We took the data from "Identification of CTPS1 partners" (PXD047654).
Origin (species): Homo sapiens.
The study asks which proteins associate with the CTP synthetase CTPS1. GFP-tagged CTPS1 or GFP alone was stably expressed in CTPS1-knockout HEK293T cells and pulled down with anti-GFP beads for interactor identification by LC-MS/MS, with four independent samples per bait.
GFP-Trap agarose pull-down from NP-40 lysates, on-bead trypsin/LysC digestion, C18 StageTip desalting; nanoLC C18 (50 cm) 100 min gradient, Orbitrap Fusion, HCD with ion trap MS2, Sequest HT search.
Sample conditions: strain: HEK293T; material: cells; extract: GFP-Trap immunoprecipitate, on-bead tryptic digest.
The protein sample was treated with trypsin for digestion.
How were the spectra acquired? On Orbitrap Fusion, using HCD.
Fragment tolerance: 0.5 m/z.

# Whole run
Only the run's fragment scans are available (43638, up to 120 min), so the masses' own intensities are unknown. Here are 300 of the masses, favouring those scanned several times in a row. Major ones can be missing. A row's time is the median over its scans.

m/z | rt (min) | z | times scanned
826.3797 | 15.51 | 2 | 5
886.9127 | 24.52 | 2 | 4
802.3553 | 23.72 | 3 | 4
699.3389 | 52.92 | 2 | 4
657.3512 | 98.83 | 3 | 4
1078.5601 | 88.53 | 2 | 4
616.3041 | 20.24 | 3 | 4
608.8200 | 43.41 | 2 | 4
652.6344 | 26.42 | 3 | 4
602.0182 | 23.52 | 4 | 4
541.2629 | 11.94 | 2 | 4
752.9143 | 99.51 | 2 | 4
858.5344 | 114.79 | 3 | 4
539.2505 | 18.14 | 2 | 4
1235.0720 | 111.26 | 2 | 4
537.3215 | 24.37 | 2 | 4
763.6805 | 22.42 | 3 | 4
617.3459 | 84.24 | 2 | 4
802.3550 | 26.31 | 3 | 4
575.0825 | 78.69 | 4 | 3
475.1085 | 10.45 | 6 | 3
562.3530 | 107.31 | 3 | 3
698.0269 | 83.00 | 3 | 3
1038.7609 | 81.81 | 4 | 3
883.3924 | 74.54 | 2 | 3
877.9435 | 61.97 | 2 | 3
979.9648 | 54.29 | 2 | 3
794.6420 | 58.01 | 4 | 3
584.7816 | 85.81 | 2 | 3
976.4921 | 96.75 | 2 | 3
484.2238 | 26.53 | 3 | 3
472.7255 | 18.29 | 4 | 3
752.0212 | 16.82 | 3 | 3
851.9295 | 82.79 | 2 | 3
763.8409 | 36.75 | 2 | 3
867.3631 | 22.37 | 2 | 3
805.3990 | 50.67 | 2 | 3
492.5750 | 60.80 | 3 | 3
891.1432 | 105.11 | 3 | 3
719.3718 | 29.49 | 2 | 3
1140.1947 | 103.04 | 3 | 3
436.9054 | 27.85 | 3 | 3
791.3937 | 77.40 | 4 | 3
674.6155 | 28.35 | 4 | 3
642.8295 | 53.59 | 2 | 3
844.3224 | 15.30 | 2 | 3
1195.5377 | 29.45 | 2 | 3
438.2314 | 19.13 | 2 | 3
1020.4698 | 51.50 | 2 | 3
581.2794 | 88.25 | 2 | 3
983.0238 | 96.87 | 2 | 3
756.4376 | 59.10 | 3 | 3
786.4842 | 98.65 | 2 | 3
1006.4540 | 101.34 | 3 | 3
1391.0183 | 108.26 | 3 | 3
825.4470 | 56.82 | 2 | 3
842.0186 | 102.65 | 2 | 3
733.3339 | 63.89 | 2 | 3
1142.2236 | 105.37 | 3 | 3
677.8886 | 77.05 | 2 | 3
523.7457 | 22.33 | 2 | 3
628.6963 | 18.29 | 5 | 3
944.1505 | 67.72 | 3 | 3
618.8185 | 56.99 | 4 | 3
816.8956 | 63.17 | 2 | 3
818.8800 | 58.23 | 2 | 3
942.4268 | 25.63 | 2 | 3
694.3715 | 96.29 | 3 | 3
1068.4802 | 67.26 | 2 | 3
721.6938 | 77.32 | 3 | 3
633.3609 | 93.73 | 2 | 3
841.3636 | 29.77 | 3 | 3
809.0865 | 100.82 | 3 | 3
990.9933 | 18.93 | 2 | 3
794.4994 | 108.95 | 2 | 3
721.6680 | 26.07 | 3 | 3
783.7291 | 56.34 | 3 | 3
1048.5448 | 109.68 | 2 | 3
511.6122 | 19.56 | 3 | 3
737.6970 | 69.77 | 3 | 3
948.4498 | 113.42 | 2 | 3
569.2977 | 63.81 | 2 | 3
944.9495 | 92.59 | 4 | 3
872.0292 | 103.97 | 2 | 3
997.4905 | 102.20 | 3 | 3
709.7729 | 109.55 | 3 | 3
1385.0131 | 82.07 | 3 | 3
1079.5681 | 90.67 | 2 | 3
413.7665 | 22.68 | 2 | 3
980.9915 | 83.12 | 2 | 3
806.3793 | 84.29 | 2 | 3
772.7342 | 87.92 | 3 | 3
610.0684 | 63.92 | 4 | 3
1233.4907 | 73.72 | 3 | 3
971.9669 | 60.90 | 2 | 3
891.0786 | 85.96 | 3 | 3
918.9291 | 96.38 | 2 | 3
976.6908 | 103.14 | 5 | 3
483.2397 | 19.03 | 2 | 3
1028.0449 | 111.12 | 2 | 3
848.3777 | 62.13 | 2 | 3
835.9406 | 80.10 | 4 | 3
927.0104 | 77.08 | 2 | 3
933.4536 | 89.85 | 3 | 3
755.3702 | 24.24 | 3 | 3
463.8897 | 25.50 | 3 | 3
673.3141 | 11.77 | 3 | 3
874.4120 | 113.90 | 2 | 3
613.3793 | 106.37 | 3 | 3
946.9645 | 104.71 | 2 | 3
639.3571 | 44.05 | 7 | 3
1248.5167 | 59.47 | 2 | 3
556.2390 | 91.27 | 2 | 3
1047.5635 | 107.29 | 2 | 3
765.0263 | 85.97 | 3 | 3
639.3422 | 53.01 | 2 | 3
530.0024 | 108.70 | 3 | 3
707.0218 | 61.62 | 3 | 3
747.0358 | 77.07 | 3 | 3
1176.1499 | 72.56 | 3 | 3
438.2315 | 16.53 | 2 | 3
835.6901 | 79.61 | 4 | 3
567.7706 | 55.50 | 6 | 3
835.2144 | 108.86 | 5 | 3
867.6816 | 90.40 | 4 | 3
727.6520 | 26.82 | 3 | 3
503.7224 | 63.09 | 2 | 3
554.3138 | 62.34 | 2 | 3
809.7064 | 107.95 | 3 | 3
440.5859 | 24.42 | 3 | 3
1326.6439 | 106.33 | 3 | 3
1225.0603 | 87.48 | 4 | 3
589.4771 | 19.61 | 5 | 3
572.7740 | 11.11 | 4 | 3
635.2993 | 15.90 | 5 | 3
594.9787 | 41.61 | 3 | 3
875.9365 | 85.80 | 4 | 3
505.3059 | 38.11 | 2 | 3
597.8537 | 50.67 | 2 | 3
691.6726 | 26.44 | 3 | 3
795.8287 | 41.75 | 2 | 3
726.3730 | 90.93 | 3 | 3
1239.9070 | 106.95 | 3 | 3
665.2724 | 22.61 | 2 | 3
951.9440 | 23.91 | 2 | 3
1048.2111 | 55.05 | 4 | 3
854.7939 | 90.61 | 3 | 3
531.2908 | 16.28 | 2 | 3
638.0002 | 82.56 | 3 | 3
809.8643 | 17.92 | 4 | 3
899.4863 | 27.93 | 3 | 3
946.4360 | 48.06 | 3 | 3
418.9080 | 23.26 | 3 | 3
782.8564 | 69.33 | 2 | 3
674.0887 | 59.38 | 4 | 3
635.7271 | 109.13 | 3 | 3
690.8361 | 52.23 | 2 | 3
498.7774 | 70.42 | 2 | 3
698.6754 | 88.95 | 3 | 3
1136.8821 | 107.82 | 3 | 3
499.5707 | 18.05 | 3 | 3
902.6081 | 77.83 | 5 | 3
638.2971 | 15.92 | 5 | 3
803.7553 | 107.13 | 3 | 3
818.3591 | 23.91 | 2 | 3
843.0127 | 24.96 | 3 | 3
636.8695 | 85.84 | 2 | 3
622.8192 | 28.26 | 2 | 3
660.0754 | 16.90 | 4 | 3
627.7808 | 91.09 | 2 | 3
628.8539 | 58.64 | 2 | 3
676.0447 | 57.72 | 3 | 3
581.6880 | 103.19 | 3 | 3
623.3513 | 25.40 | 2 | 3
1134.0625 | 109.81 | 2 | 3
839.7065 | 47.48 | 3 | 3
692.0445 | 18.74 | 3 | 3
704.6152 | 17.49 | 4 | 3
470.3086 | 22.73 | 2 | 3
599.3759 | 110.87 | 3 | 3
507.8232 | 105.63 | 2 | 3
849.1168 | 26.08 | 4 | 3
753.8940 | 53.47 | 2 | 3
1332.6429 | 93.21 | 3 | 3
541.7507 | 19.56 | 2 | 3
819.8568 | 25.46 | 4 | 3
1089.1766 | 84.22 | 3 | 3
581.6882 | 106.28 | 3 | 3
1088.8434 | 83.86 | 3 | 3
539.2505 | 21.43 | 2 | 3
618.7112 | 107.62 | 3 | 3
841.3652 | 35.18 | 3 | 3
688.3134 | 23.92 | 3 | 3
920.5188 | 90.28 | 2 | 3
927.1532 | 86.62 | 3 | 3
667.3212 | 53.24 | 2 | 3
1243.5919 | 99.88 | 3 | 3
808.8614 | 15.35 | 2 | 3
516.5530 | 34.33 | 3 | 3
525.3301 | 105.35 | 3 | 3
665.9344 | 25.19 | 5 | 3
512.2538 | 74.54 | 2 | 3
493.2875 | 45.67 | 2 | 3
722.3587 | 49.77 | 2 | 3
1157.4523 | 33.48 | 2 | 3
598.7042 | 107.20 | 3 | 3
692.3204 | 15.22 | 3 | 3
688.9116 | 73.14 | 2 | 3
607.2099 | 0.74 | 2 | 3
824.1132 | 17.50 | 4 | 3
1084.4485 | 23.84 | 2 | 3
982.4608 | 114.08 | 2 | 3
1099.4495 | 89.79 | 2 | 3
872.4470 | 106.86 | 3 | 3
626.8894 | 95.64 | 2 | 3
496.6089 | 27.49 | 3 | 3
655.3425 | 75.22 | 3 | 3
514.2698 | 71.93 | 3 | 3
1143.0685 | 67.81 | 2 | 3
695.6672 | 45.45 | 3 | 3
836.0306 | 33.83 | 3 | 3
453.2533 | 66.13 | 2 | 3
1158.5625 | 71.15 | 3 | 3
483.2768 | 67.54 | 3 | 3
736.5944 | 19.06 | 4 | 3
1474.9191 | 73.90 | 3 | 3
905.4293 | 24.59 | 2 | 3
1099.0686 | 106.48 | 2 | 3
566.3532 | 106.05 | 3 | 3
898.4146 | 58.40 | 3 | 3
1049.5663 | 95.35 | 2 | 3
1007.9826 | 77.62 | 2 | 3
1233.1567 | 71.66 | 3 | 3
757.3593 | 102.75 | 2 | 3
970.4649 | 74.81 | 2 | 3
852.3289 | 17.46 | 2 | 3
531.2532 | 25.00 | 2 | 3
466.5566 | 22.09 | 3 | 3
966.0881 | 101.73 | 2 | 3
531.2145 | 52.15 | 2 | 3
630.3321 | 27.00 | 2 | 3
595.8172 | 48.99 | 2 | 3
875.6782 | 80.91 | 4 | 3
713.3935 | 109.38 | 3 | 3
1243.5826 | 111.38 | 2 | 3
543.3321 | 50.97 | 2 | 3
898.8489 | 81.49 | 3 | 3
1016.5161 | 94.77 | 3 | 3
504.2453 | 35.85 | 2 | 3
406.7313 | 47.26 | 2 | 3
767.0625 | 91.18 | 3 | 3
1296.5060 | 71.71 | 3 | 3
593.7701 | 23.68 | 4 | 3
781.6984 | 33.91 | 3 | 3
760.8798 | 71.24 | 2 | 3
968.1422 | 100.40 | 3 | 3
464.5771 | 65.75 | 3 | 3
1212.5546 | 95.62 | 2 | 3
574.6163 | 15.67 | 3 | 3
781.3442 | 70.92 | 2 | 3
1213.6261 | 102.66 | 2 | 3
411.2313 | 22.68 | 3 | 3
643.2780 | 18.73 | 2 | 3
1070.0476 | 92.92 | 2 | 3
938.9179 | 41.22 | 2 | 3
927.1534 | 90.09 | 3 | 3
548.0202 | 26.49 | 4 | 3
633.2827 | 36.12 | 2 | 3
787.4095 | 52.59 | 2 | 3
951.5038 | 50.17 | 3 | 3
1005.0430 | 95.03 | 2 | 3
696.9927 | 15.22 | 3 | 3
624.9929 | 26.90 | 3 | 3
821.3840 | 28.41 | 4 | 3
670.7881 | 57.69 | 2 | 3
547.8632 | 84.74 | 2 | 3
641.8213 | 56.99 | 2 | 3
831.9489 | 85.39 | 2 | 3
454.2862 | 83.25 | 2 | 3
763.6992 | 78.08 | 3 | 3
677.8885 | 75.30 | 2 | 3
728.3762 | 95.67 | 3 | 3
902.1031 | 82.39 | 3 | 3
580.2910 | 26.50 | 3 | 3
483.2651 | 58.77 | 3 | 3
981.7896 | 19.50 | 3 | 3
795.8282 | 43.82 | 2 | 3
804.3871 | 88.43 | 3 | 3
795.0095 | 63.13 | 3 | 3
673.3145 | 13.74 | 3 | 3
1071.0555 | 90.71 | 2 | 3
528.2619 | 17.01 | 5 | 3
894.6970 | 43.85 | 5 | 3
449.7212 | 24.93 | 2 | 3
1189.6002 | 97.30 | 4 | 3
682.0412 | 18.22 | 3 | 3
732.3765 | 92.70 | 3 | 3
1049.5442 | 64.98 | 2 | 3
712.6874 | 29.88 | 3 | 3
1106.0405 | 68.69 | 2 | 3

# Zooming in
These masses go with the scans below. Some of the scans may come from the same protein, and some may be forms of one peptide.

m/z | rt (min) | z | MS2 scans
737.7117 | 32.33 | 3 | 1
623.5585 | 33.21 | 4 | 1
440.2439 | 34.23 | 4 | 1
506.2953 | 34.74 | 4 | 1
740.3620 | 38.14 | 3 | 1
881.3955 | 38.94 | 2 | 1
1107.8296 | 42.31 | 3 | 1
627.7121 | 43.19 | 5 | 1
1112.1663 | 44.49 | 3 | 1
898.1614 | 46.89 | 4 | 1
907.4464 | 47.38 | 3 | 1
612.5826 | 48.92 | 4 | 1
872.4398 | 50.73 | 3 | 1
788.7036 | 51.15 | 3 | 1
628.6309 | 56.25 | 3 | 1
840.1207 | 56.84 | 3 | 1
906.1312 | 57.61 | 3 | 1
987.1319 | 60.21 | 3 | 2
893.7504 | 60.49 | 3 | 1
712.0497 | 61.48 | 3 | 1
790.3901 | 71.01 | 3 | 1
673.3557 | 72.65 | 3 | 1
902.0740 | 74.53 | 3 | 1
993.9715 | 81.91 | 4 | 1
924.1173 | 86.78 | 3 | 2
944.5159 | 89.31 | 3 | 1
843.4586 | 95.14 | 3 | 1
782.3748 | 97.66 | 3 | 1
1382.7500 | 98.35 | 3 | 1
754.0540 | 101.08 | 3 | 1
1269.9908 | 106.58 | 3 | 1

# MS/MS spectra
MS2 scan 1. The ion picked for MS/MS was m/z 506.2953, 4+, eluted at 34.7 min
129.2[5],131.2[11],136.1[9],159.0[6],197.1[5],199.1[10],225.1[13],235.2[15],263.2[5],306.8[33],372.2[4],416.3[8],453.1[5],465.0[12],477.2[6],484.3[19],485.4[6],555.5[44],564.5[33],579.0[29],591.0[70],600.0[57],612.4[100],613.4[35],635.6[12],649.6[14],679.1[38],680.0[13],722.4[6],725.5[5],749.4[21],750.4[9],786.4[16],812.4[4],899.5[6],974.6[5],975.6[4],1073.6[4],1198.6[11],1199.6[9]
Top hit: SHFTRPAGVSSAVIPVLRK
Certainty: 0.99
Protein: Nucleolar pre-ribosomal-associated protein 1 (URB1, O60287)
Marked peaks: y1-H2O+ (129.2), a2+ (197.1), b2+ (225.1), y5++ (306.8), b3+ (372.2), y3+ (416.3), b9++ (477.2), b11-H2O++ (555.5), b11++ (564.5), b12-H2O++ (591.0), b12++ (600.0), y5+ (612.4), b13++ (649.6), y6+ (725.5), y17++ (899.5), b12+ (1198.6), b12+ M+1 (1199.6)

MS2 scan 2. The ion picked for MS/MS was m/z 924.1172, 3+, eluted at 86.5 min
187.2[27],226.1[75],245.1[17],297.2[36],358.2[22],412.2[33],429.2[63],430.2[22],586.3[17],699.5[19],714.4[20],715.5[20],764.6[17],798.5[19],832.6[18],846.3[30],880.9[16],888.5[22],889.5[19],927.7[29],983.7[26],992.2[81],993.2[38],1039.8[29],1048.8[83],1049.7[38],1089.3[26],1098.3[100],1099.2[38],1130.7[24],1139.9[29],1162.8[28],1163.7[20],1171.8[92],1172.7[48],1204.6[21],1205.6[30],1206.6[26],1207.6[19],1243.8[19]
Top hit: EDLLDQLKQEGQVGHYELVM(ox)PQAN
Certainty: 0.90
Protein: NF-kappa-B-repressing factor (NKRF, O15226)
Marked peaks: y2-NH3+ (187.2), b2+ (245.1), b3+ (358.2), y4-NH3+ (412.2), y4+ (429.2), y4+ M+1 (430.2), b5+ (586.3), b12++ or b18+++ (699.5), b6+ (714.4), b15++ (846.3), b16++ (927.7), b17++ (992.2), b18-H2O++ (1039.8), b18++ (1048.8), b19-H2O++ (1089.3), b19++ (1098.3), b20-H2O++ (1162.8), b20++ (1171.8)

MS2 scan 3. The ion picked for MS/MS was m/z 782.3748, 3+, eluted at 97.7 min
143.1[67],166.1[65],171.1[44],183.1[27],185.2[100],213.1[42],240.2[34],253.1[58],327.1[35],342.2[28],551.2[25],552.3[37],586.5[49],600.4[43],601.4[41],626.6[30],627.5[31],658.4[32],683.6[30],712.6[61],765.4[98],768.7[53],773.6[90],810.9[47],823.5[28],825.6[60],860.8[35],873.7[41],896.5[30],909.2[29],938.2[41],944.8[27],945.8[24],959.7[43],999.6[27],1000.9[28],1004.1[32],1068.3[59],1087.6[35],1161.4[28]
Top hit: GISSPSPINAFLSVDHLGGGGESM(ox)
Certainty: 0.90
Protein: Trinucleotide repeat-containing gene 6A protein (TNRC6A, Q8NDV7)
Marked peaks: a2+ (143.1), y1+ (166.1), b2+ (171.1), y2+ (253.1), b13-H2O++ (627.5), y17++ (860.8), a10+ (896.5), y18++ (909.2), y20++ (1000.9), y12+ (1161.4)

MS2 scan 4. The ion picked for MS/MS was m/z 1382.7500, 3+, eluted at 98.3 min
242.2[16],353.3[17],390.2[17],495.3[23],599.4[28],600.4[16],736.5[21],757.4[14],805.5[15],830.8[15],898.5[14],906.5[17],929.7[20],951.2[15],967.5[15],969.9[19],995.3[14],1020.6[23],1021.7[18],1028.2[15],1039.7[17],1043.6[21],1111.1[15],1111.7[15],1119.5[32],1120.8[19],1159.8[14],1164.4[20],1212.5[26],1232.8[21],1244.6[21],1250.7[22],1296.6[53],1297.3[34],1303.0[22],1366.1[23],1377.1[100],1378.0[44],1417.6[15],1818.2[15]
Top hit: QLGVNPSTTGTQELKPGLEGSLGVGDTLYLVNGLHPLTLR via the M+1 peak
Certainty: 0.85
Protein: Bifunctional polynucleotide phosphatase/kinase (PNKP, Q96T60)
Marked peaks: b2+ (242.2), b5-NH3+ (495.3), y5+ (599.4), y6+ (736.5), y14++ (805.5), b9+ (898.5), y8+ (906.5), y9+ (1020.6), y9+ M+1 (1021.7), y10+ (1119.5), y11+ (1232.8), y25++ or b13-NH3+ (1296.6)

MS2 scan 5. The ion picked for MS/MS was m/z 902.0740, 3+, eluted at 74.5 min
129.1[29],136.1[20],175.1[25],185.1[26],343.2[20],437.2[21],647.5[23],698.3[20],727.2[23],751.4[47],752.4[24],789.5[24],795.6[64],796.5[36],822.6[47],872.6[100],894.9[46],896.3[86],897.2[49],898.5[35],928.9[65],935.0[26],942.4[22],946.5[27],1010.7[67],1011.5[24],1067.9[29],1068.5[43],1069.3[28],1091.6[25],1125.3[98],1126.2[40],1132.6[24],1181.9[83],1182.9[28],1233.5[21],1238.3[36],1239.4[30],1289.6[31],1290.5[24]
Top hit: unknown

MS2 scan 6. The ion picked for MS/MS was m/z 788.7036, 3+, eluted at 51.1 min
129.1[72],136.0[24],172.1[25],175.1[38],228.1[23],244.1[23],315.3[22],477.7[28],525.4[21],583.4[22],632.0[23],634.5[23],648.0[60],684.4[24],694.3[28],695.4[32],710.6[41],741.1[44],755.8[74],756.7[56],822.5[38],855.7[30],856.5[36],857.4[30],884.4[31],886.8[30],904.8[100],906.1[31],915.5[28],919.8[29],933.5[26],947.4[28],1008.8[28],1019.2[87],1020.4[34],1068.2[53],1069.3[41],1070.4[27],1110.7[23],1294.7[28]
Top hit: GNLSGKPDDWPQDMKEYVER
Certainty: 0.90
Protein: Leukocyte receptor cluster member 8 (LENG8, Q96PV6)
Marked peaks: imm(Y) (136.0), b2+ (172.1), y1+ (175.1), y7++ (477.7), y10++ (648.0), y17+++ (694.3), y5+ (695.4), y11++ (741.1), y13++ (855.7), b9+ (884.4), y14++ (904.8), y10+ (1294.7)

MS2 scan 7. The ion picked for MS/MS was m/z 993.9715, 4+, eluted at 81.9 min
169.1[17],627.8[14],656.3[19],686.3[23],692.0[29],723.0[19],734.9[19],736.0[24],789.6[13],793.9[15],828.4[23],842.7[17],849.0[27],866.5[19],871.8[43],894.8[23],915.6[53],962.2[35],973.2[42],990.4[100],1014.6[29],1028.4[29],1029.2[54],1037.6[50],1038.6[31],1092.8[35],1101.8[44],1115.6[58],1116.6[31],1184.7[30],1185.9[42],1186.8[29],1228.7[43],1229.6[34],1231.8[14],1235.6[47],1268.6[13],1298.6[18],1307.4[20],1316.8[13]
Top hit: QM(ox)ENTTSHANSRDNVTEAAQLNDSIITVSYEEFLK via the M+1 peak
Certainty: 0.85
Protein: ATPase family AAA domain-containing protein 5 (ATAD5, Q96QE3)
Marked peaks: b20+++ (734.9), b13-H2O++ (736.0), y6+ (828.4), b23+++ (849.0), y7+ (915.6), y8+ (1014.6), b19-H2O++ (1028.4), b19++ (1037.6), b20++ (1101.8), y9+ (1115.6), y9+ M+1 (1116.6), y21++ (1185.9), y10+ (1228.7), y10+ M+1 (1229.6)

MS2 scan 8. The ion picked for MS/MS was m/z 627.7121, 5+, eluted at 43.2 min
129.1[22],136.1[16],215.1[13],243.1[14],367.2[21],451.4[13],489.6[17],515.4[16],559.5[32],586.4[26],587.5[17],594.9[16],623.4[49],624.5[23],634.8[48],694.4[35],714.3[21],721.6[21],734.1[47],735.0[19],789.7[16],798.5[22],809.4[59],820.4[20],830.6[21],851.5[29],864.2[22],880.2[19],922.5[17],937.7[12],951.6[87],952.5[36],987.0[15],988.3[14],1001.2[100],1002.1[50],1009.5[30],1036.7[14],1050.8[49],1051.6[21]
Top hit: LENAGGDLKDGHHHYEGAVVILDAGAQYGK
Certainty: 0.90
Protein: GMP synthase [glutamine-hydrolyzing] (GMPS, P49915)
Marked peaks: y1-H2O+ (129.1), imm(Y) (136.1), a2+ (215.1), b2+ (243.1), y3+ (367.2), y6+ (623.4), y6+ M+1 (624.5), b18+++ (634.8), y7+ (694.4), y8+ (809.4), y9+ (922.5), b18++ (951.6), b19++ (1001.2), b20++ (1050.8)

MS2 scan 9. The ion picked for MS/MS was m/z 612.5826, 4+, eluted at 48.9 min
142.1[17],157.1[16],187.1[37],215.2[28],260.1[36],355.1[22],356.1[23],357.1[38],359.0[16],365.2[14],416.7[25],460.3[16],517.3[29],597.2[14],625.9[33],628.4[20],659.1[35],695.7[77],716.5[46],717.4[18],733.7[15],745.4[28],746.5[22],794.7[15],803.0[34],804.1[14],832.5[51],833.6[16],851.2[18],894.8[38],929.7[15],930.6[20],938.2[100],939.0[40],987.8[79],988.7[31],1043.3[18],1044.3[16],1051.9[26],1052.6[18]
Top hit: LTMQVSSLQREPFTIAQGKGQK
Certainty: 0.99
Protein: Protein DEK (DEK, P35659)
Marked peaks: a2+ (187.1), b2+ (215.2), y7++ (359.0), y4+ (460.3), y5+ (517.3), y17+++ (625.9), y6-NH3+ or b11-H2O++ (628.4), y18+++ (659.1), y7+ (716.5), y7+ M+1 (717.4), y20+++ (745.4), y14++ (794.7), a8+ (832.5), y15++ (851.2), y16++ (894.8), y9+ (930.6), y17++ (938.2), y18++ (987.8), y19++ (1051.9)

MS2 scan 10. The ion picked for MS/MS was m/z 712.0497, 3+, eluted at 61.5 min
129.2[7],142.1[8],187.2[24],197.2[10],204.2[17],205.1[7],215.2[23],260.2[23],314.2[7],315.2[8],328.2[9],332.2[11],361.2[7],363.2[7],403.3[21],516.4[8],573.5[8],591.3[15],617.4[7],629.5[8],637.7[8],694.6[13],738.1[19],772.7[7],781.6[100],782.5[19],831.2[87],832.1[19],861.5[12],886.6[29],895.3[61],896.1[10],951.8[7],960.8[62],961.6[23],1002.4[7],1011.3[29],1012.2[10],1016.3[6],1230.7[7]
Compared with scan 9, the neutral mass is about 313.17 Da lighter. The peaks in common include scan 9's b2+. Shifted by that mass, divided by the ion's charge: scan 9's y5+ to 204.2 (y2+ here), y7+ to 403.3 (y4+ here), y9+ to 617.4 (y6+ here), y15++ to 694.6 (y12++ here), y16++ to 738.1 (y13++ here).
Top hit: LTMQVSSLQREPFTIAQGK
Certainty: 0.99
Protein: Protein DEK (DEK, P35659)
Marked peaks: y1-H2O+ (129.2), a2+ or y2-NH3+ (187.2), b2-H2O+ (197.2), y2+ (204.2), b2+ (215.2), y3-H2O+ (314.2), y3-NH3+ (315.2), b3-H2O+ (328.2), y3+ (332.2), y4+ (403.3), y5+ (516.4), y6+ (617.4), y12++ (694.6), y13++ (738.1), y14-H2O++ (772.7), y14++ (781.6), y15++ (831.2), y8+ (861.5), y16++ (895.3), y17++ (960.8), y18++ (1011.3)

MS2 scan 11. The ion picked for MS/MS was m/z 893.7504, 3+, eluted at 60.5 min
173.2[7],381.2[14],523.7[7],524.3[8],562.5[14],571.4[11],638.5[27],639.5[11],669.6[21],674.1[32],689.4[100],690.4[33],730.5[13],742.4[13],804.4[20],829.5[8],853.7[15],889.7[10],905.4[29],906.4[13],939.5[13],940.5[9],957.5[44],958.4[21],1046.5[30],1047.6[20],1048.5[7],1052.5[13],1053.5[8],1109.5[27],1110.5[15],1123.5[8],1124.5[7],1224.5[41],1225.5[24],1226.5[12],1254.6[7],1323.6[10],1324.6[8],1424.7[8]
Top hit: VGETFHASQPSLTVDGFTDPSNSER via the M+1 peak
Certainty: 0.90
Protein: Mothers against decapentaplegic homolog 2 (SMAD2, Q15796)
Marked peaks: b11++ (571.4), b13-H2O++ (669.6), y6+ (689.4), y6+ M+1 (690.4), b7+ (742.4), y7+ (804.4), b8+ (829.5), y8+ (905.4), y8+ M+1 (906.4), b9-H2O+ (939.5), b9-H2O+ M+1 (940.5), b9+ (957.5), b9+ M+1 (958.4), y9+ (1052.5), y9+ M+1 (1053.5), y10+ (1109.5), y10+ M+1 (1110.5), b11-H2O+ (1123.5), y11+ (1224.5), y11+ M+1 (1225.5), b12+ (1254.6), y12+ (1323.6), y12+ M+1 (1324.6), y13+ (1424.7)

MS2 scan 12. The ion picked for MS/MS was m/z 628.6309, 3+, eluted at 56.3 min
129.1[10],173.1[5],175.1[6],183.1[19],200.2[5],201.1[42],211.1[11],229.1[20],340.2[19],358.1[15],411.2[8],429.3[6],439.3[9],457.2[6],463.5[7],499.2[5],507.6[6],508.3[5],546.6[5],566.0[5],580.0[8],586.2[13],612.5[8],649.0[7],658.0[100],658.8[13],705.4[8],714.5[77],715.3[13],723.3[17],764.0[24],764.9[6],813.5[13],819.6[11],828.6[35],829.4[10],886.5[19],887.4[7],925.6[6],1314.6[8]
Top hit: no peptide assigned

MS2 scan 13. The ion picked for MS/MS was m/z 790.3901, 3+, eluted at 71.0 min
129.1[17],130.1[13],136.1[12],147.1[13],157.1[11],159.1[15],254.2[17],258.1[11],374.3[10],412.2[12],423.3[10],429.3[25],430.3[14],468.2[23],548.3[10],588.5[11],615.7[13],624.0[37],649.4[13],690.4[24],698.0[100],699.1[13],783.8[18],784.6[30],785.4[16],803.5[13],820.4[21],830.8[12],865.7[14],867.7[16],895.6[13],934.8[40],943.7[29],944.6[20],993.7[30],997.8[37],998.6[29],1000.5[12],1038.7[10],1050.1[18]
Top hit: QYHVQFFGDAPERAWIFEK via the M+1 peak
Certainty: 0.90
Protein: Histone-lysine N-methyltransferase NSD2 (NSD2, O96028)
Marked peaks: y1-H2O+ (129.1), imm(Y) (136.1), y1+ (147.1), imm(W) (159.1), y2-H2O+ (258.1), b3-NH3+ (412.2), y3+ (423.3), b3+ (429.3), y9++ or b10-H2O++ (588.5), y10++ (624.0), b16+++ (649.4), y13++ (783.8), b6+ (803.5)

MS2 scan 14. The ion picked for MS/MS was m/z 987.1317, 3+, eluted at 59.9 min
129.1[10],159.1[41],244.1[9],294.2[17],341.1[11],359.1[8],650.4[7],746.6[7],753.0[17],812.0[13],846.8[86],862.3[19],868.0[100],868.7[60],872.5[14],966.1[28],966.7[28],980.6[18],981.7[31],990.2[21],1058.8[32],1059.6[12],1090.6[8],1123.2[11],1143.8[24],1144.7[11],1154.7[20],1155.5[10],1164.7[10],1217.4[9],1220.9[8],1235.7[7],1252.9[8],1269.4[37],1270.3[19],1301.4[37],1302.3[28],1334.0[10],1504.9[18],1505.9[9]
Top hit: DGWPAM(ox)GIHGDKSQQERDWVLNEFK
Certainty: 0.90
Protein: Probable ATP-dependent RNA helicase DDX5 (DDX5, P17844)
Marked peaks: y1-H2O+ (129.1), imm(W) (159.1), y2+ (294.2), b3-H2O+ (341.1), b3+ (359.1), y5+ (650.4), y20+++ (812.0), b22+++ (846.8), y22+++ (868.0), b16-H2O++ (868.7), y16++ (990.2), y17++ (1058.8), y19++ (1143.8), y20++ (1217.4), y21++ (1252.9), b22++ (1269.4), y22++ (1301.4), b23++ (1334.0)

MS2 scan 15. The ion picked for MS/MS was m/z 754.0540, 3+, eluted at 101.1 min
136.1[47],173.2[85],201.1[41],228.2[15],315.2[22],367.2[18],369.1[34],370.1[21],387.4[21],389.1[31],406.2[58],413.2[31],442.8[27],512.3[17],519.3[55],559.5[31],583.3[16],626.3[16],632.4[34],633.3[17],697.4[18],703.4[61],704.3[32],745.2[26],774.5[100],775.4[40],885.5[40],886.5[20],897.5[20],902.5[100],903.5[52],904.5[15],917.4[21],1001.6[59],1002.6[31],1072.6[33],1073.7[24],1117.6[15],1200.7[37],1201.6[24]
Top hit: SINPDEAVAYGAAVQAAILSGDK
Certainty: 0.99
Protein: Heat shock cognate 71 kDa protein (HSPA8, P11142)
Marked peaks: imm(Y) (136.1), a2+ (173.2), b2+ (201.1), b3+ (315.2), y4+ (406.2), y5+ (519.3), b11++ (559.5), y6+ (632.4), y6+ M+1 (633.3), y7+ (703.4), y7+ M+1 (704.3), y8+ (774.5), y8+ M+1 (775.4), y9-NH3+ (885.5), y9-NH3+ M+1 (886.5), b9+ (897.5), y9+ (902.5), y9+ M+1 (903.5), y10+ (1001.6), y10+ M+1 (1002.6), y11+ (1072.6), y11+ M+1 (1073.7), b11+ (1117.6), y13+ (1200.7), y13+ M+1 (1201.6)

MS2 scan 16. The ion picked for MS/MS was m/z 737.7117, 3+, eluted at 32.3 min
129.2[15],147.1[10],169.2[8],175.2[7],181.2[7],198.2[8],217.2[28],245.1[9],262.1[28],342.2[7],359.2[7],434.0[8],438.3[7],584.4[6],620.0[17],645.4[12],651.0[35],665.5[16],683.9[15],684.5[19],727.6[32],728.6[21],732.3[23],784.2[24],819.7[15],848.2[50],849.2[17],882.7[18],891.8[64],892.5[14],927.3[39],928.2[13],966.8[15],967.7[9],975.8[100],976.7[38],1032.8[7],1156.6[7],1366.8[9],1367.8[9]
Top hit: M(ox)NPASGALSPLPRPNGTANTTK
Certainty: 0.99
Protein: AMMECR1-like protein (AMMECR1L, Q6DCA0)
Marked peaks: y1-H2O+ (129.2), y1+ (147.1), y3++ (175.2), b2-NH3+ (245.1), b2+ (262.1), b3-NH3+ (342.2), b3+ (359.2), b7+ (645.4), y20+++ (651.0), y13++ (683.9), y14++ (727.6), y15++ (784.2), y16++ (819.7), y17++ (848.2), y18-H2O++ (882.7), y18++ (891.8), y19++ (927.3), y20-H2O++ (966.8), y20++ (975.8), y21++ (1032.8), y11+ (1156.6), y13+ (1366.8), y13+ M+1 (1367.8)

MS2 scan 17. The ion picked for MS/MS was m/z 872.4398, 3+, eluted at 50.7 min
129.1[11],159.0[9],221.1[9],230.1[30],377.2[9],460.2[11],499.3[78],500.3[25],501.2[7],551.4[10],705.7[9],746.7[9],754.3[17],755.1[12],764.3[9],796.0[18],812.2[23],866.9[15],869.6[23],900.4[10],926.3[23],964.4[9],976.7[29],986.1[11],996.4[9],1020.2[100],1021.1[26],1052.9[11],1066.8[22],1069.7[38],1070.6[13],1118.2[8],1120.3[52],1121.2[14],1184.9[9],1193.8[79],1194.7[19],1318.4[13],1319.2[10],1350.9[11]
Top hit: TQFTVSTLDDVKNSGSIRDNYVR
Certainty: 0.90
Protein: S phase cyclin A-associated protein in the endoplasmic reticulum (SCAPER, Q9BY12)
Marked peaks: b2+ (230.1), b3+ (377.2), b4-H2O+ (460.2), y4+ (551.4), y13++ (754.3), y14++ (812.2), y15++ (869.6), y16++ (926.3), y17++ (976.7), y18++ (1020.2), y19++ (1069.7), y20++ (1120.3), y21++ (1193.8)

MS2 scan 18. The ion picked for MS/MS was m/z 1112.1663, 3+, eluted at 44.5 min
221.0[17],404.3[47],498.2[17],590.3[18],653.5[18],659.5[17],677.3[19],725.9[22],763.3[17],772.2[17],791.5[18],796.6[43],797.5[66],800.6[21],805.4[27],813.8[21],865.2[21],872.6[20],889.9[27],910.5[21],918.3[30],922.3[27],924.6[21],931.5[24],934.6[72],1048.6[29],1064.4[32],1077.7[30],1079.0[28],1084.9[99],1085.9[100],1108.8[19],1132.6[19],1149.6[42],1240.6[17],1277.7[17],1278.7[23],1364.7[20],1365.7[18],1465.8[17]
Top hit: TFTNGWKSTEEEDQGSATSQTNEQSSVWAK via the M+1 peak
Certainty: 0.90
Protein: Trinucleotide repeat-containing gene 6A protein (TNRC6A, Q8NDV7)
Marked peaks: a2+ (221.0), y3+ (404.3), y5+ (590.3), y6-H2O+ (659.5), y6+ (677.3), b13++ (763.3), y7+ (805.4), b8+ (922.3), y8+ (934.6), y9+ (1048.6), y10-NH3+ (1132.6), y10+ (1149.6), y11+ (1277.7), y12+ (1364.7), y12+ M+1 (1365.7), y13+ or b27++ (1465.8)

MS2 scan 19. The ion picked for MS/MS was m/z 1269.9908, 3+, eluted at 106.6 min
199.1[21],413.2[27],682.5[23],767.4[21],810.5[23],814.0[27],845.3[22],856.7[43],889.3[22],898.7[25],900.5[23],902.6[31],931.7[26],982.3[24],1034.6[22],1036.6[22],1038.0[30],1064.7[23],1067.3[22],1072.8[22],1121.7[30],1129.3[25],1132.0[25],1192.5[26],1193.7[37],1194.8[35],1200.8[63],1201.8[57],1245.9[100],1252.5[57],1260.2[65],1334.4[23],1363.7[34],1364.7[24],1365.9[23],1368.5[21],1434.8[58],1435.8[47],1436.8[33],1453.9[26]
Compared with scan 15, the neutral mass is about 1547.81 Da heavier. Recurring here: that scan's y9+, y11+ and y13+.
Top hit: LLQDFFN(deam)GKELNKSINPDEAVAYGAAVQAAILSGDK
Certainty: 0.60
Competing matches: LLQDFFNGKELNKSINPDEAVAYGAAVQAAILSGDK via the M+1 peak [0.10]; LLQ(deam)DFFNGKELNKSINPDEAVAYGAAVQAAILSGDK [0.05]
Protein: Heat shock cognate 71 kDa protein (HSPA8, P11142), if the peptide is right
Marked peaks under the best match: y14++ (682.5), y16++ (767.4), b24+++ (889.3), y9+ (902.6), a9+ (1036.6), b18++ (1038.0), b9+ or y31+++ (1064.7), y11+ (1072.8), y23-H2O++ (1121.7), b10+ (1193.7), y13+ (1200.8), y13+ M+1 (1201.8), y14+ (1363.7), y14+ M+1 (1364.7), b25++ (1368.5), y15+ (1434.8), y15+ M+1 (1435.8), b27++ (1453.9)

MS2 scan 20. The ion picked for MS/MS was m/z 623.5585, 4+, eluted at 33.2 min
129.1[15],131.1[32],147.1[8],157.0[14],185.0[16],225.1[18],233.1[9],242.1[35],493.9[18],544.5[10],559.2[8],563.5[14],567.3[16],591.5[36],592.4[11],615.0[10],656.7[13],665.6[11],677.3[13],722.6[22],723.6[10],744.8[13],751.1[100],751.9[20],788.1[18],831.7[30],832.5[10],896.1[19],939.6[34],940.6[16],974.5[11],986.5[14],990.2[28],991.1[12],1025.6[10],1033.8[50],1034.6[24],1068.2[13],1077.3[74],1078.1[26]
Top hit: LQPSSTSESMDQLLNKNREGEK
Certainty: 0.99
Protein: Ataxin-2 (ATXN2, Q99700)
Marked peaks: y1-H2O+ (129.1), y1+ (147.1), b2-NH3+ (225.1), b2+ (242.1), y9++ (544.5), y12++ (722.6), y20+++ (751.1), y13++ (788.1), y14++ (831.7), y15++ (896.1), y16++ (939.6), y8+ (974.5), y17++ (990.2), y18++ (1033.8), y19-H2O++ (1068.2), y19++ (1077.3)

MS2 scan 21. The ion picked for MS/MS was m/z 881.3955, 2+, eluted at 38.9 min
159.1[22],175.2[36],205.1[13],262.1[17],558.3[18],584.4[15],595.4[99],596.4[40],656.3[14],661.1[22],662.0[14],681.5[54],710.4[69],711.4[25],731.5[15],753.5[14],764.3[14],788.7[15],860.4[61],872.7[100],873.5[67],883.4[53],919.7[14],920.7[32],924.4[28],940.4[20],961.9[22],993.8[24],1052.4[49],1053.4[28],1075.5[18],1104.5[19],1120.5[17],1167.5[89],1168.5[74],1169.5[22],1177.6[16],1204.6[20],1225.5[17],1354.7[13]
Top hit: WNTRESYDDVSSFR
Certainty: 0.99
Protein: Probable rRNA-processing protein EBP2 (EBNA1BP2, Q99848)
Marked peaks: y1+ (175.2), b4+ (558.3), b9++ (584.4), y5+ (595.4), y5+ M+1 (596.4), y6+ (710.4), y6+ M+1 (711.4), y12++ (731.5), y13++ (788.7), p-H2O++ (872.7), b8+ (1052.4), b8+ M+1 (1053.4), y9+ (1075.5), b9+ (1167.5), b9+ M+1 (1168.5), y10+ (1204.6)

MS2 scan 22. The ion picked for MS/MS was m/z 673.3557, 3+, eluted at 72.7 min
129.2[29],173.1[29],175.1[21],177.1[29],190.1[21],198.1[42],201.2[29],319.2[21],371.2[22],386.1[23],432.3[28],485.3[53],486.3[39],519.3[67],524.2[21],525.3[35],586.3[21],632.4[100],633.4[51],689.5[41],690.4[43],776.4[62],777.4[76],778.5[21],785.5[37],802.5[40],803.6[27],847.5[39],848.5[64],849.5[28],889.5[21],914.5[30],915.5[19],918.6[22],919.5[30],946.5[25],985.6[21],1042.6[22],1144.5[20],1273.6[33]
Top hit: SLDRALEEAGSSGILSLSGR
Certainty: 0.99
Protein: Leucine-rich repeat and calponin homology domain-containing protein 2 (LRCH2, Q5VUJ6)
Marked peaks: a2+ (173.1), y1+ (175.1), b2+ (201.2), y3+ (319.2), y4+ (432.3), y5+ (519.3), b5-H2O+ (525.3), y6+ (632.4), y6+ M+1 (633.4), y8+ (802.5), y8+ M+1 (803.6), y9+ (889.5), b8+ (914.5), b8+ M+1 (915.5), b9+ (985.6), b10+ (1042.6), b13+ (1273.6)

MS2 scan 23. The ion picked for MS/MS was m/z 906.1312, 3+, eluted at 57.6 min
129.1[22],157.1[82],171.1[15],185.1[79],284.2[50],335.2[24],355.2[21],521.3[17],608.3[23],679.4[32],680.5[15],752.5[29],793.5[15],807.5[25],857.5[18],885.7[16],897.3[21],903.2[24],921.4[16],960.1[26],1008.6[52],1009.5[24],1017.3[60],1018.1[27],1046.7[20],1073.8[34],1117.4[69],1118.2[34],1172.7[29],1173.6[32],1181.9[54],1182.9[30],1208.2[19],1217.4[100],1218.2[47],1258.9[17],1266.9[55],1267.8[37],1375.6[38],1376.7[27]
Top hit: AIVAESLNNTSIKGFYSNGAASSVSTK
Certainty: 0.99
Protein: Replication factor C subunit 1 (RFC1, P35251)
Marked peaks: y1-H2O+ (129.1), a2+ (157.1), b2+ (185.1), b3+ (284.2), y3+ (335.2), b4+ (355.2), y5+ (521.3), y6+ (608.3), y7+ (679.4), y7+ M+1 (680.5), y15++ (752.5), y9+ (807.5), y18++ (903.2), y10+ (921.4), y19++ (960.1), y11+ (1008.6), y11+ M+1 (1009.5), y20++ (1017.3), y21++ (1073.8), y22++ (1117.4), y23-H2O++ (1172.7), y23++ (1181.9), y24-H2O++ (1208.2), y24++ (1217.4), y25++ (1266.9), y14+ (1375.6), y14+ M+1 (1376.7)

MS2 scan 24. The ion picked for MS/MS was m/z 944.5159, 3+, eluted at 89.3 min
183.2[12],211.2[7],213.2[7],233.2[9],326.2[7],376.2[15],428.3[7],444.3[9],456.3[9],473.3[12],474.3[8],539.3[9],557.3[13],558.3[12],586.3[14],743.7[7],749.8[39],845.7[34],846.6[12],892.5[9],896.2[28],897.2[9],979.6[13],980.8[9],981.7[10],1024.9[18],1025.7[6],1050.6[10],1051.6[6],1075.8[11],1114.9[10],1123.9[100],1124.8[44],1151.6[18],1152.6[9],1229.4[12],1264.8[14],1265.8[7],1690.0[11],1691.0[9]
Top hit: FLDPLPTSGITPGATVLTASGQTVGKFR
Certainty: 0.90
Protein: Iron-sulfur cluster assembly factor IBA57, mitochondrial (IBA57, Q5T440)
Marked peaks: a2+ (233.2), b3+ (376.2), b4+ (473.3), b5+ (586.3), y23+++ (749.8), y17++ (845.7), y8+ (892.5), y18++ (896.2), y9+ (979.6), y21++ (1024.9), y10+ (1050.6), y10+ M+1 (1051.6), y23++ (1123.9), y11+ (1151.6), y11+ M+1 (1152.6), y12+ (1264.8), y12+ M+1 (1265.8), y17+ (1690.0), y17+ M+1 (1691.0)

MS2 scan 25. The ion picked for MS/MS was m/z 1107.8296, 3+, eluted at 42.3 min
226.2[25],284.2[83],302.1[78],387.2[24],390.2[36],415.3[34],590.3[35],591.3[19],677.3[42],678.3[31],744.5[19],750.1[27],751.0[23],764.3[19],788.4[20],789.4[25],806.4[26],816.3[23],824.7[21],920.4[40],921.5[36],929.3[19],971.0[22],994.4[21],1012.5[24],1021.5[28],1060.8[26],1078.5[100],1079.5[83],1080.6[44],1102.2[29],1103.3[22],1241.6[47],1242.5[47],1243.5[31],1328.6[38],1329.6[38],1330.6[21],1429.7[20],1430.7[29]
Top hit: TSLLPKDQECVNSCASSETSYGTNESSLNEK
Certainty: 0.90
Protein: Zinc finger FYVE domain-containing protein 16 (ZFYVE16, Q7Z3T8)
Marked peaks: b3-H2O+ (284.2), b3+ (302.1), a4+ (387.2), y3+ (390.2), b4+ (415.3), y5+ (590.3), y6+ (677.3), y7-H2O+ (788.4), y7-NH3+ (789.4), y7+ (806.4), y8+ (920.4), b9+ (1012.5), y9+ (1021.5), y10+ (1078.5), y10+ M+1 (1079.5), p-H2O+++ (1102.2), y11+ (1241.6), y12+ or b12+ (1328.6), y13+ (1429.7)

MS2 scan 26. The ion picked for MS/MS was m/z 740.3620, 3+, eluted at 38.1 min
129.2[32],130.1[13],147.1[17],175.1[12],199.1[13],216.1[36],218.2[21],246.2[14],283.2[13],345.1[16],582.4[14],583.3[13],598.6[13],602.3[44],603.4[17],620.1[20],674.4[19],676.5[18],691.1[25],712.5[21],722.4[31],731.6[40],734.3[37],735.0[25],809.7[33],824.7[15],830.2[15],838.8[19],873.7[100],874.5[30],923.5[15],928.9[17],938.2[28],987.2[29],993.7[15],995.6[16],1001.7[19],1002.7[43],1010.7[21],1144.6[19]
Top hit: SQEEPGKGSFWRIDPASEAK
Certainty: 0.90
Protein: Forkhead box protein K1 (FOXK1, P85037)
Marked peaks: y1-H2O+ (129.2), y1+ (147.1), b2-NH3+ (199.1), b2+ (216.1), y2+ (218.2), b3+ (345.1), y6+ (602.3), y6+ M+1 (603.4), p-H2O+++ (734.3), b14++ (809.7), y15++ (824.7), y8+ (830.2), y16++ (873.7), y17++ (938.2), y18-H2O++ (993.7), b18++ (1001.7), y18++ (1002.7)

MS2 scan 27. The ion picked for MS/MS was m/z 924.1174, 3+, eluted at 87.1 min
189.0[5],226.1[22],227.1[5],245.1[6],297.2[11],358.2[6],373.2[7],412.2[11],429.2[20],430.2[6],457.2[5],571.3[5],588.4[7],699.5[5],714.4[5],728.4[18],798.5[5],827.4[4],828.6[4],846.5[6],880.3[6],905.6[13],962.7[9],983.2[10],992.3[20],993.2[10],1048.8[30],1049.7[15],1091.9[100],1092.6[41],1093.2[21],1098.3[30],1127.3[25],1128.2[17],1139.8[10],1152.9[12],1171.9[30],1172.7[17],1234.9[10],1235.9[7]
The same precursor as scan 2. Recurring here: scan 2's b2+, b3+, b6+, b17++, b18++, b19++, b20++ and y4+.
Top hit: EDLLDQLKQEGQVGHYELVM(ox)PQAN
Certainty: 0.90
Protein: NF-kappa-B-repressing factor (NKRF, O15226)
Marked peaks: b2+ (245.1), b3+ (358.2), y4-NH3+ (412.2), y4+ (429.2), y4+ M+1 (430.2), b6+ (714.4), b7+ (827.4), b23+++ (880.3), b17-H2O++ (983.2), b17++ (992.3), b18++ (1048.8), y19++ (1092.6), b19++ (1098.3), b20++ (1171.9)

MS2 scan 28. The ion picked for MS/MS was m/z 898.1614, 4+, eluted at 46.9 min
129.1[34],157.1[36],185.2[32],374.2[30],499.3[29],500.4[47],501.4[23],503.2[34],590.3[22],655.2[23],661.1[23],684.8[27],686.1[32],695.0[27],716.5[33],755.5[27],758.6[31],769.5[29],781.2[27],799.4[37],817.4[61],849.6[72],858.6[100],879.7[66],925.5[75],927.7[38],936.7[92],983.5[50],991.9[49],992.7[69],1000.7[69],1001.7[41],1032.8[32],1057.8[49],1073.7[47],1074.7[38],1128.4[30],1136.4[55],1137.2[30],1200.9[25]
Top hit: LADDADDTPM(ox)EESALQNTNNANGIWEEEPKKK
Certainty: 0.90
Protein: DNA-directed RNA polymerase I subunit RPA43 (POLR1F, Q3B726)
Marked peaks: y1-H2O+ (129.1), a2+ (157.1), b2+ (185.2), y4+ (500.4), b7+ (716.5), y6+ (758.6), b8+ (817.4), y15++ (879.7), y24+++ (925.5), y16++ (936.7), y17++ (1000.7), y8+ (1073.7), y8+ M+1 (1074.7), y20++ (1136.4), y21++ (1200.9)

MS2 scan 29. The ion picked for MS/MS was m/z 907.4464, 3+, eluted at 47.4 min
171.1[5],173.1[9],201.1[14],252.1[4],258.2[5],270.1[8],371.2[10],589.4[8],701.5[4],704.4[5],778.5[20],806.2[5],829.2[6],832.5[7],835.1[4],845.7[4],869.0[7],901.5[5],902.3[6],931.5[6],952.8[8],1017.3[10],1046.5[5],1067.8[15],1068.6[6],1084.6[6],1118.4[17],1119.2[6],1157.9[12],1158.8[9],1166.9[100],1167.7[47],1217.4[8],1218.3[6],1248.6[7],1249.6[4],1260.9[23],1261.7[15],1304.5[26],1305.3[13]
Top hit: ISSTPTTETIRGIDSDDVQDNSQLK
Certainty: 0.99
Protein: ATPase family AAA domain-containing protein 5 (ATAD5, Q96QE3)
Marked peaks: a2+ (173.1), b2+ (201.1), b3-H2O+ (270.1), b4-H2O+ or y3-NH3+ (371.2), y5+ (589.4), y6+ (704.4), y7+ (832.5), y15++ (845.7), y8+ (931.5), y17++ (952.8), y18++ (1017.3), y9+ (1046.5), y19++ (1067.8), y20++ (1118.4), y21++ or b22++ (1166.9), y22++ (1217.4), y11+ (1248.6), y11+ M+1 (1249.6), y23++ (1260.9), y24++ (1304.5)

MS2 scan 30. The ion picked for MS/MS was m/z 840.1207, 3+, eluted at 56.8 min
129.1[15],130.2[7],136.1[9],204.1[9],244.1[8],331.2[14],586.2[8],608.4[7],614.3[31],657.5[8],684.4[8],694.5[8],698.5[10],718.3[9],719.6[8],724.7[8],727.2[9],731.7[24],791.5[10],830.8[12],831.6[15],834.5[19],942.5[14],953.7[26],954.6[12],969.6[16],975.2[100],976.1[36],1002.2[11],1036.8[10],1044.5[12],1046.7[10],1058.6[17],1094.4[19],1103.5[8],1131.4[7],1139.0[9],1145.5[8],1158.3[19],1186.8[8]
Compared with scan 10, the neutral mass is about 384.21 Da heavier. Recurring here: that scan's y2+, y12++ and y15++.
Top hit: VERLTMQVSSLQREPFTIAQGK
Certainty: 0.90
Protein: Protein DEK (DEK, P35659)
Marked peaks: y1-H2O+ (129.1), y2+ (204.1), b11-H2O++ or b11-NH3++ (614.3), y12++ (694.5), b21+++ (791.5), y15++ (830.8), p-H2O+++ (834.5), b16-H2O++ (942.5), b17++ or y18-H2O++ (1002.2), b9+ (1044.5), b18++ or y19-H2O++ (1058.6), b19++ (1094.4), a10+ (1103.5), b10+ (1131.4), y20++ (1145.5), b20++ (1158.3), b21++ (1186.8)

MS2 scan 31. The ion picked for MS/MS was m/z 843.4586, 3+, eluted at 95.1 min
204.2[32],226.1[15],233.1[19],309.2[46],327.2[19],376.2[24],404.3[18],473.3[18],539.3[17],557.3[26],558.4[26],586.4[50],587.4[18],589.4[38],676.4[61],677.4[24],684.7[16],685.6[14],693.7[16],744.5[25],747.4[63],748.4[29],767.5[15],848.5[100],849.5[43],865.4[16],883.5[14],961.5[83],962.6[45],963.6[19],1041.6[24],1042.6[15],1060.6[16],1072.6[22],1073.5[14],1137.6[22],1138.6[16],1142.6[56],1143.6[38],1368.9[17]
Compared with scan 24, the neutral mass is about 303.17 Da lighter. Shared peaks include that scan's b3+, b4+ and b5+. Moved by the same mass: scan 24's y8+ to 589.4 (y6+ here), y9+ to 676.4 (y7+ here), y10+ to 747.4 (y8+ here), y11+ to 848.5 (y9+ here), y12+ to 961.5 (y10+ here).
Top hit: FLDPLPTSGITPGATVLTASGQTVGK
Certainty: 0.99
Protein: Iron-sulfur cluster assembly factor IBA57, mitochondrial (IBA57, Q5T440)
Marked peaks: y2+ (204.2), a2+ (233.1), b3+ (376.2), y4+ (404.3), b4+ (473.3), a5+ (558.4), b5+ (586.4), b5+ M+1 (587.4), y6+ (589.4), y7+ (676.4), y7+ M+1 (677.4), y16++ (744.5), y8+ (747.4), y8+ M+1 (748.4), y9+ (848.5), y9+ M+1 (849.5), y10+ (961.5), y10+ M+1 (962.6), b10+ (1041.6), y11+ (1060.6), b11+ (1142.6), b11+ M+1 (1143.6)

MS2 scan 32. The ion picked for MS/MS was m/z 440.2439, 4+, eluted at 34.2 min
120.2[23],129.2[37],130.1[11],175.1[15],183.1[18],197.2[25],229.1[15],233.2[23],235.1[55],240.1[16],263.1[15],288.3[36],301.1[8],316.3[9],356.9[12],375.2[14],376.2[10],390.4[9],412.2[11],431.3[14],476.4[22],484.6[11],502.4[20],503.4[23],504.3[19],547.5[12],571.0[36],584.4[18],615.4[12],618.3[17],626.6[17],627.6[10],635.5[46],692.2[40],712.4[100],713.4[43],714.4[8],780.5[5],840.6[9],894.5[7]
Top hit: LDFLEGDQKPLAQRK
Certainty: 0.99
Protein: Probable rRNA-processing protein EBP2 (EBNA1BP2, Q99848)
Marked peaks: imm(F) (120.2), y1-H2O+ (129.2), b2+ (229.1), y6++ (356.9), y3+ (431.3), y4+ (502.4), y10++ (571.0), y5+ (615.4), b5+ (618.3), y11-H2O++ (626.6), y11++ (635.5), y12++ (692.2), y6+ (712.4), y6+ M+1 (713.4), y7+ (840.6)

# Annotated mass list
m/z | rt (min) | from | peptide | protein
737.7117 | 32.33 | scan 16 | M(ox)NPASGALSPLPRPNGTANTTK | AMMECR1L
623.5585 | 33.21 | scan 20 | LQPSSTSESMDQLLNKNREGEK | ATXN2
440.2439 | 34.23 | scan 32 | LDFLEGDQKPLAQRK | EBNA1BP2
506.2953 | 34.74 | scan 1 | SHFTRPAGVSSAVIPVLRK | URB1
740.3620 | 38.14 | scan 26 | SQEEPGKGSFWRIDPASEAK | FOXK1
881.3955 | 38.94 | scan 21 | WNTRESYDDVSSFR | EBNA1BP2
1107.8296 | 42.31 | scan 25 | TSLLPKDQECVNSCASSETSYGTNESSLNEK | ZFYVE16
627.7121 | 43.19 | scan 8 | LENAGGDLKDGHHHYEGAVVILDAGAQYGK | GMPS
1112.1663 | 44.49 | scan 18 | TFTNGWKSTEEEDQGSATSQTNEQSSVWAK via the M+1 peak | TNRC6A
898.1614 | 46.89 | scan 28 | LADDADDTPM(ox)EESALQNTNNANGIWEEEPKKK | POLR1F
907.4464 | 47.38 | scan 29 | ISSTPTTETIRGIDSDDVQDNSQLK | ATAD5
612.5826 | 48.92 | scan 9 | LTMQVSSLQREPFTIAQGKGQK | DEK
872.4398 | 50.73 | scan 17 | TQFTVSTLDDVKNSGSIRDNYVR | SCAPER
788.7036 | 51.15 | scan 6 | GNLSGKPDDWPQDMKEYVER | LENG8
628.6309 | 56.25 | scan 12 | unassigned | -
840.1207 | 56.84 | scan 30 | VERLTMQVSSLQREPFTIAQGK | DEK
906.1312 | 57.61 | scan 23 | AIVAESLNNTSIKGFYSNGAASSVSTK | RFC1
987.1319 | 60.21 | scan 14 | DGWPAM(ox)GIHGDKSQQERDWVLNEFK | DDX5
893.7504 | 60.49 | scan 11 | VGETFHASQPSLTVDGFTDPSNSER via the M+1 peak | SMAD2
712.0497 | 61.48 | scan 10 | LTMQVSSLQREPFTIAQGK | DEK
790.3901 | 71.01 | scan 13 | QYHVQFFGDAPERAWIFEK via the M+1 peak | NSD2
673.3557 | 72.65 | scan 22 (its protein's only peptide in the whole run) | SLDRALEEAGSSGILSLSGR | LRCH2 (rests on one peptide)
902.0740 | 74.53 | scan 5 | unassigned | -
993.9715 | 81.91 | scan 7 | QM(ox)ENTTSHANSRDNVTEAAQLNDSIITVSYEEFLK via the M+1 peak | ATAD5
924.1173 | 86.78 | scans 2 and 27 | EDLLDQLKQEGQVGHYELVM(ox)PQAN | NKRF
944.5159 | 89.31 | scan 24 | FLDPLPTSGITPGATVLTASGQTVGKFR | IBA57
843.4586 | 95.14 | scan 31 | FLDPLPTSGITPGATVLTASGQTVGK | IBA57
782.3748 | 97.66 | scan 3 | GISSPSPINAFLSVDHLGGGGESM(ox) | TNRC6A
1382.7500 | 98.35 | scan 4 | QLGVNPSTTGTQELKPGLEGSLGVGDTLYLVNGLHPLTLR via the M+1 peak | PNKP
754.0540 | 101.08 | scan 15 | SINPDEAVAYGAAVQAAILSGDK | HSPA8
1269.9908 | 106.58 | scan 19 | LLQDFFN(deam)GKELNKSINPDEAVAYGAAVQAAILSGDK (uncertain) | HSPA8, if the peptide is right

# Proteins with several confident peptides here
- Scans 3 and 18: 2 peptides of Trinucleotide repeat-containing gene 6A protein (TNRC6A, Q8NDV7). These scans cover residues 636-665 and 1939-1962 of its 1962 residues.
- Scans 7 and 29: 2 peptides of ATPase family AAA domain-containing protein 5 (ATAD5, Q96QE3). These scans cover residues 238-272 and 600-624 of its 1844 residues.
- Scans 9, 10 and 30: 3 peptides of Protein DEK (DEK, P35659). These scans cover residues 63-87 of its 375 residues.
- Scans 21 and 32: 2 peptides of Probable rRNA-processing protein EBP2 (EBNA1BP2, Q99848). These scans cover residues 210-224 and 259-272 of its 306 residues.
- Scans 24 and 31: 2 peptides of Iron-sulfur cluster assembly factor IBA57, mitochondrial (IBA57, Q5T440). These scans cover residues 284-311 of its 356 residues.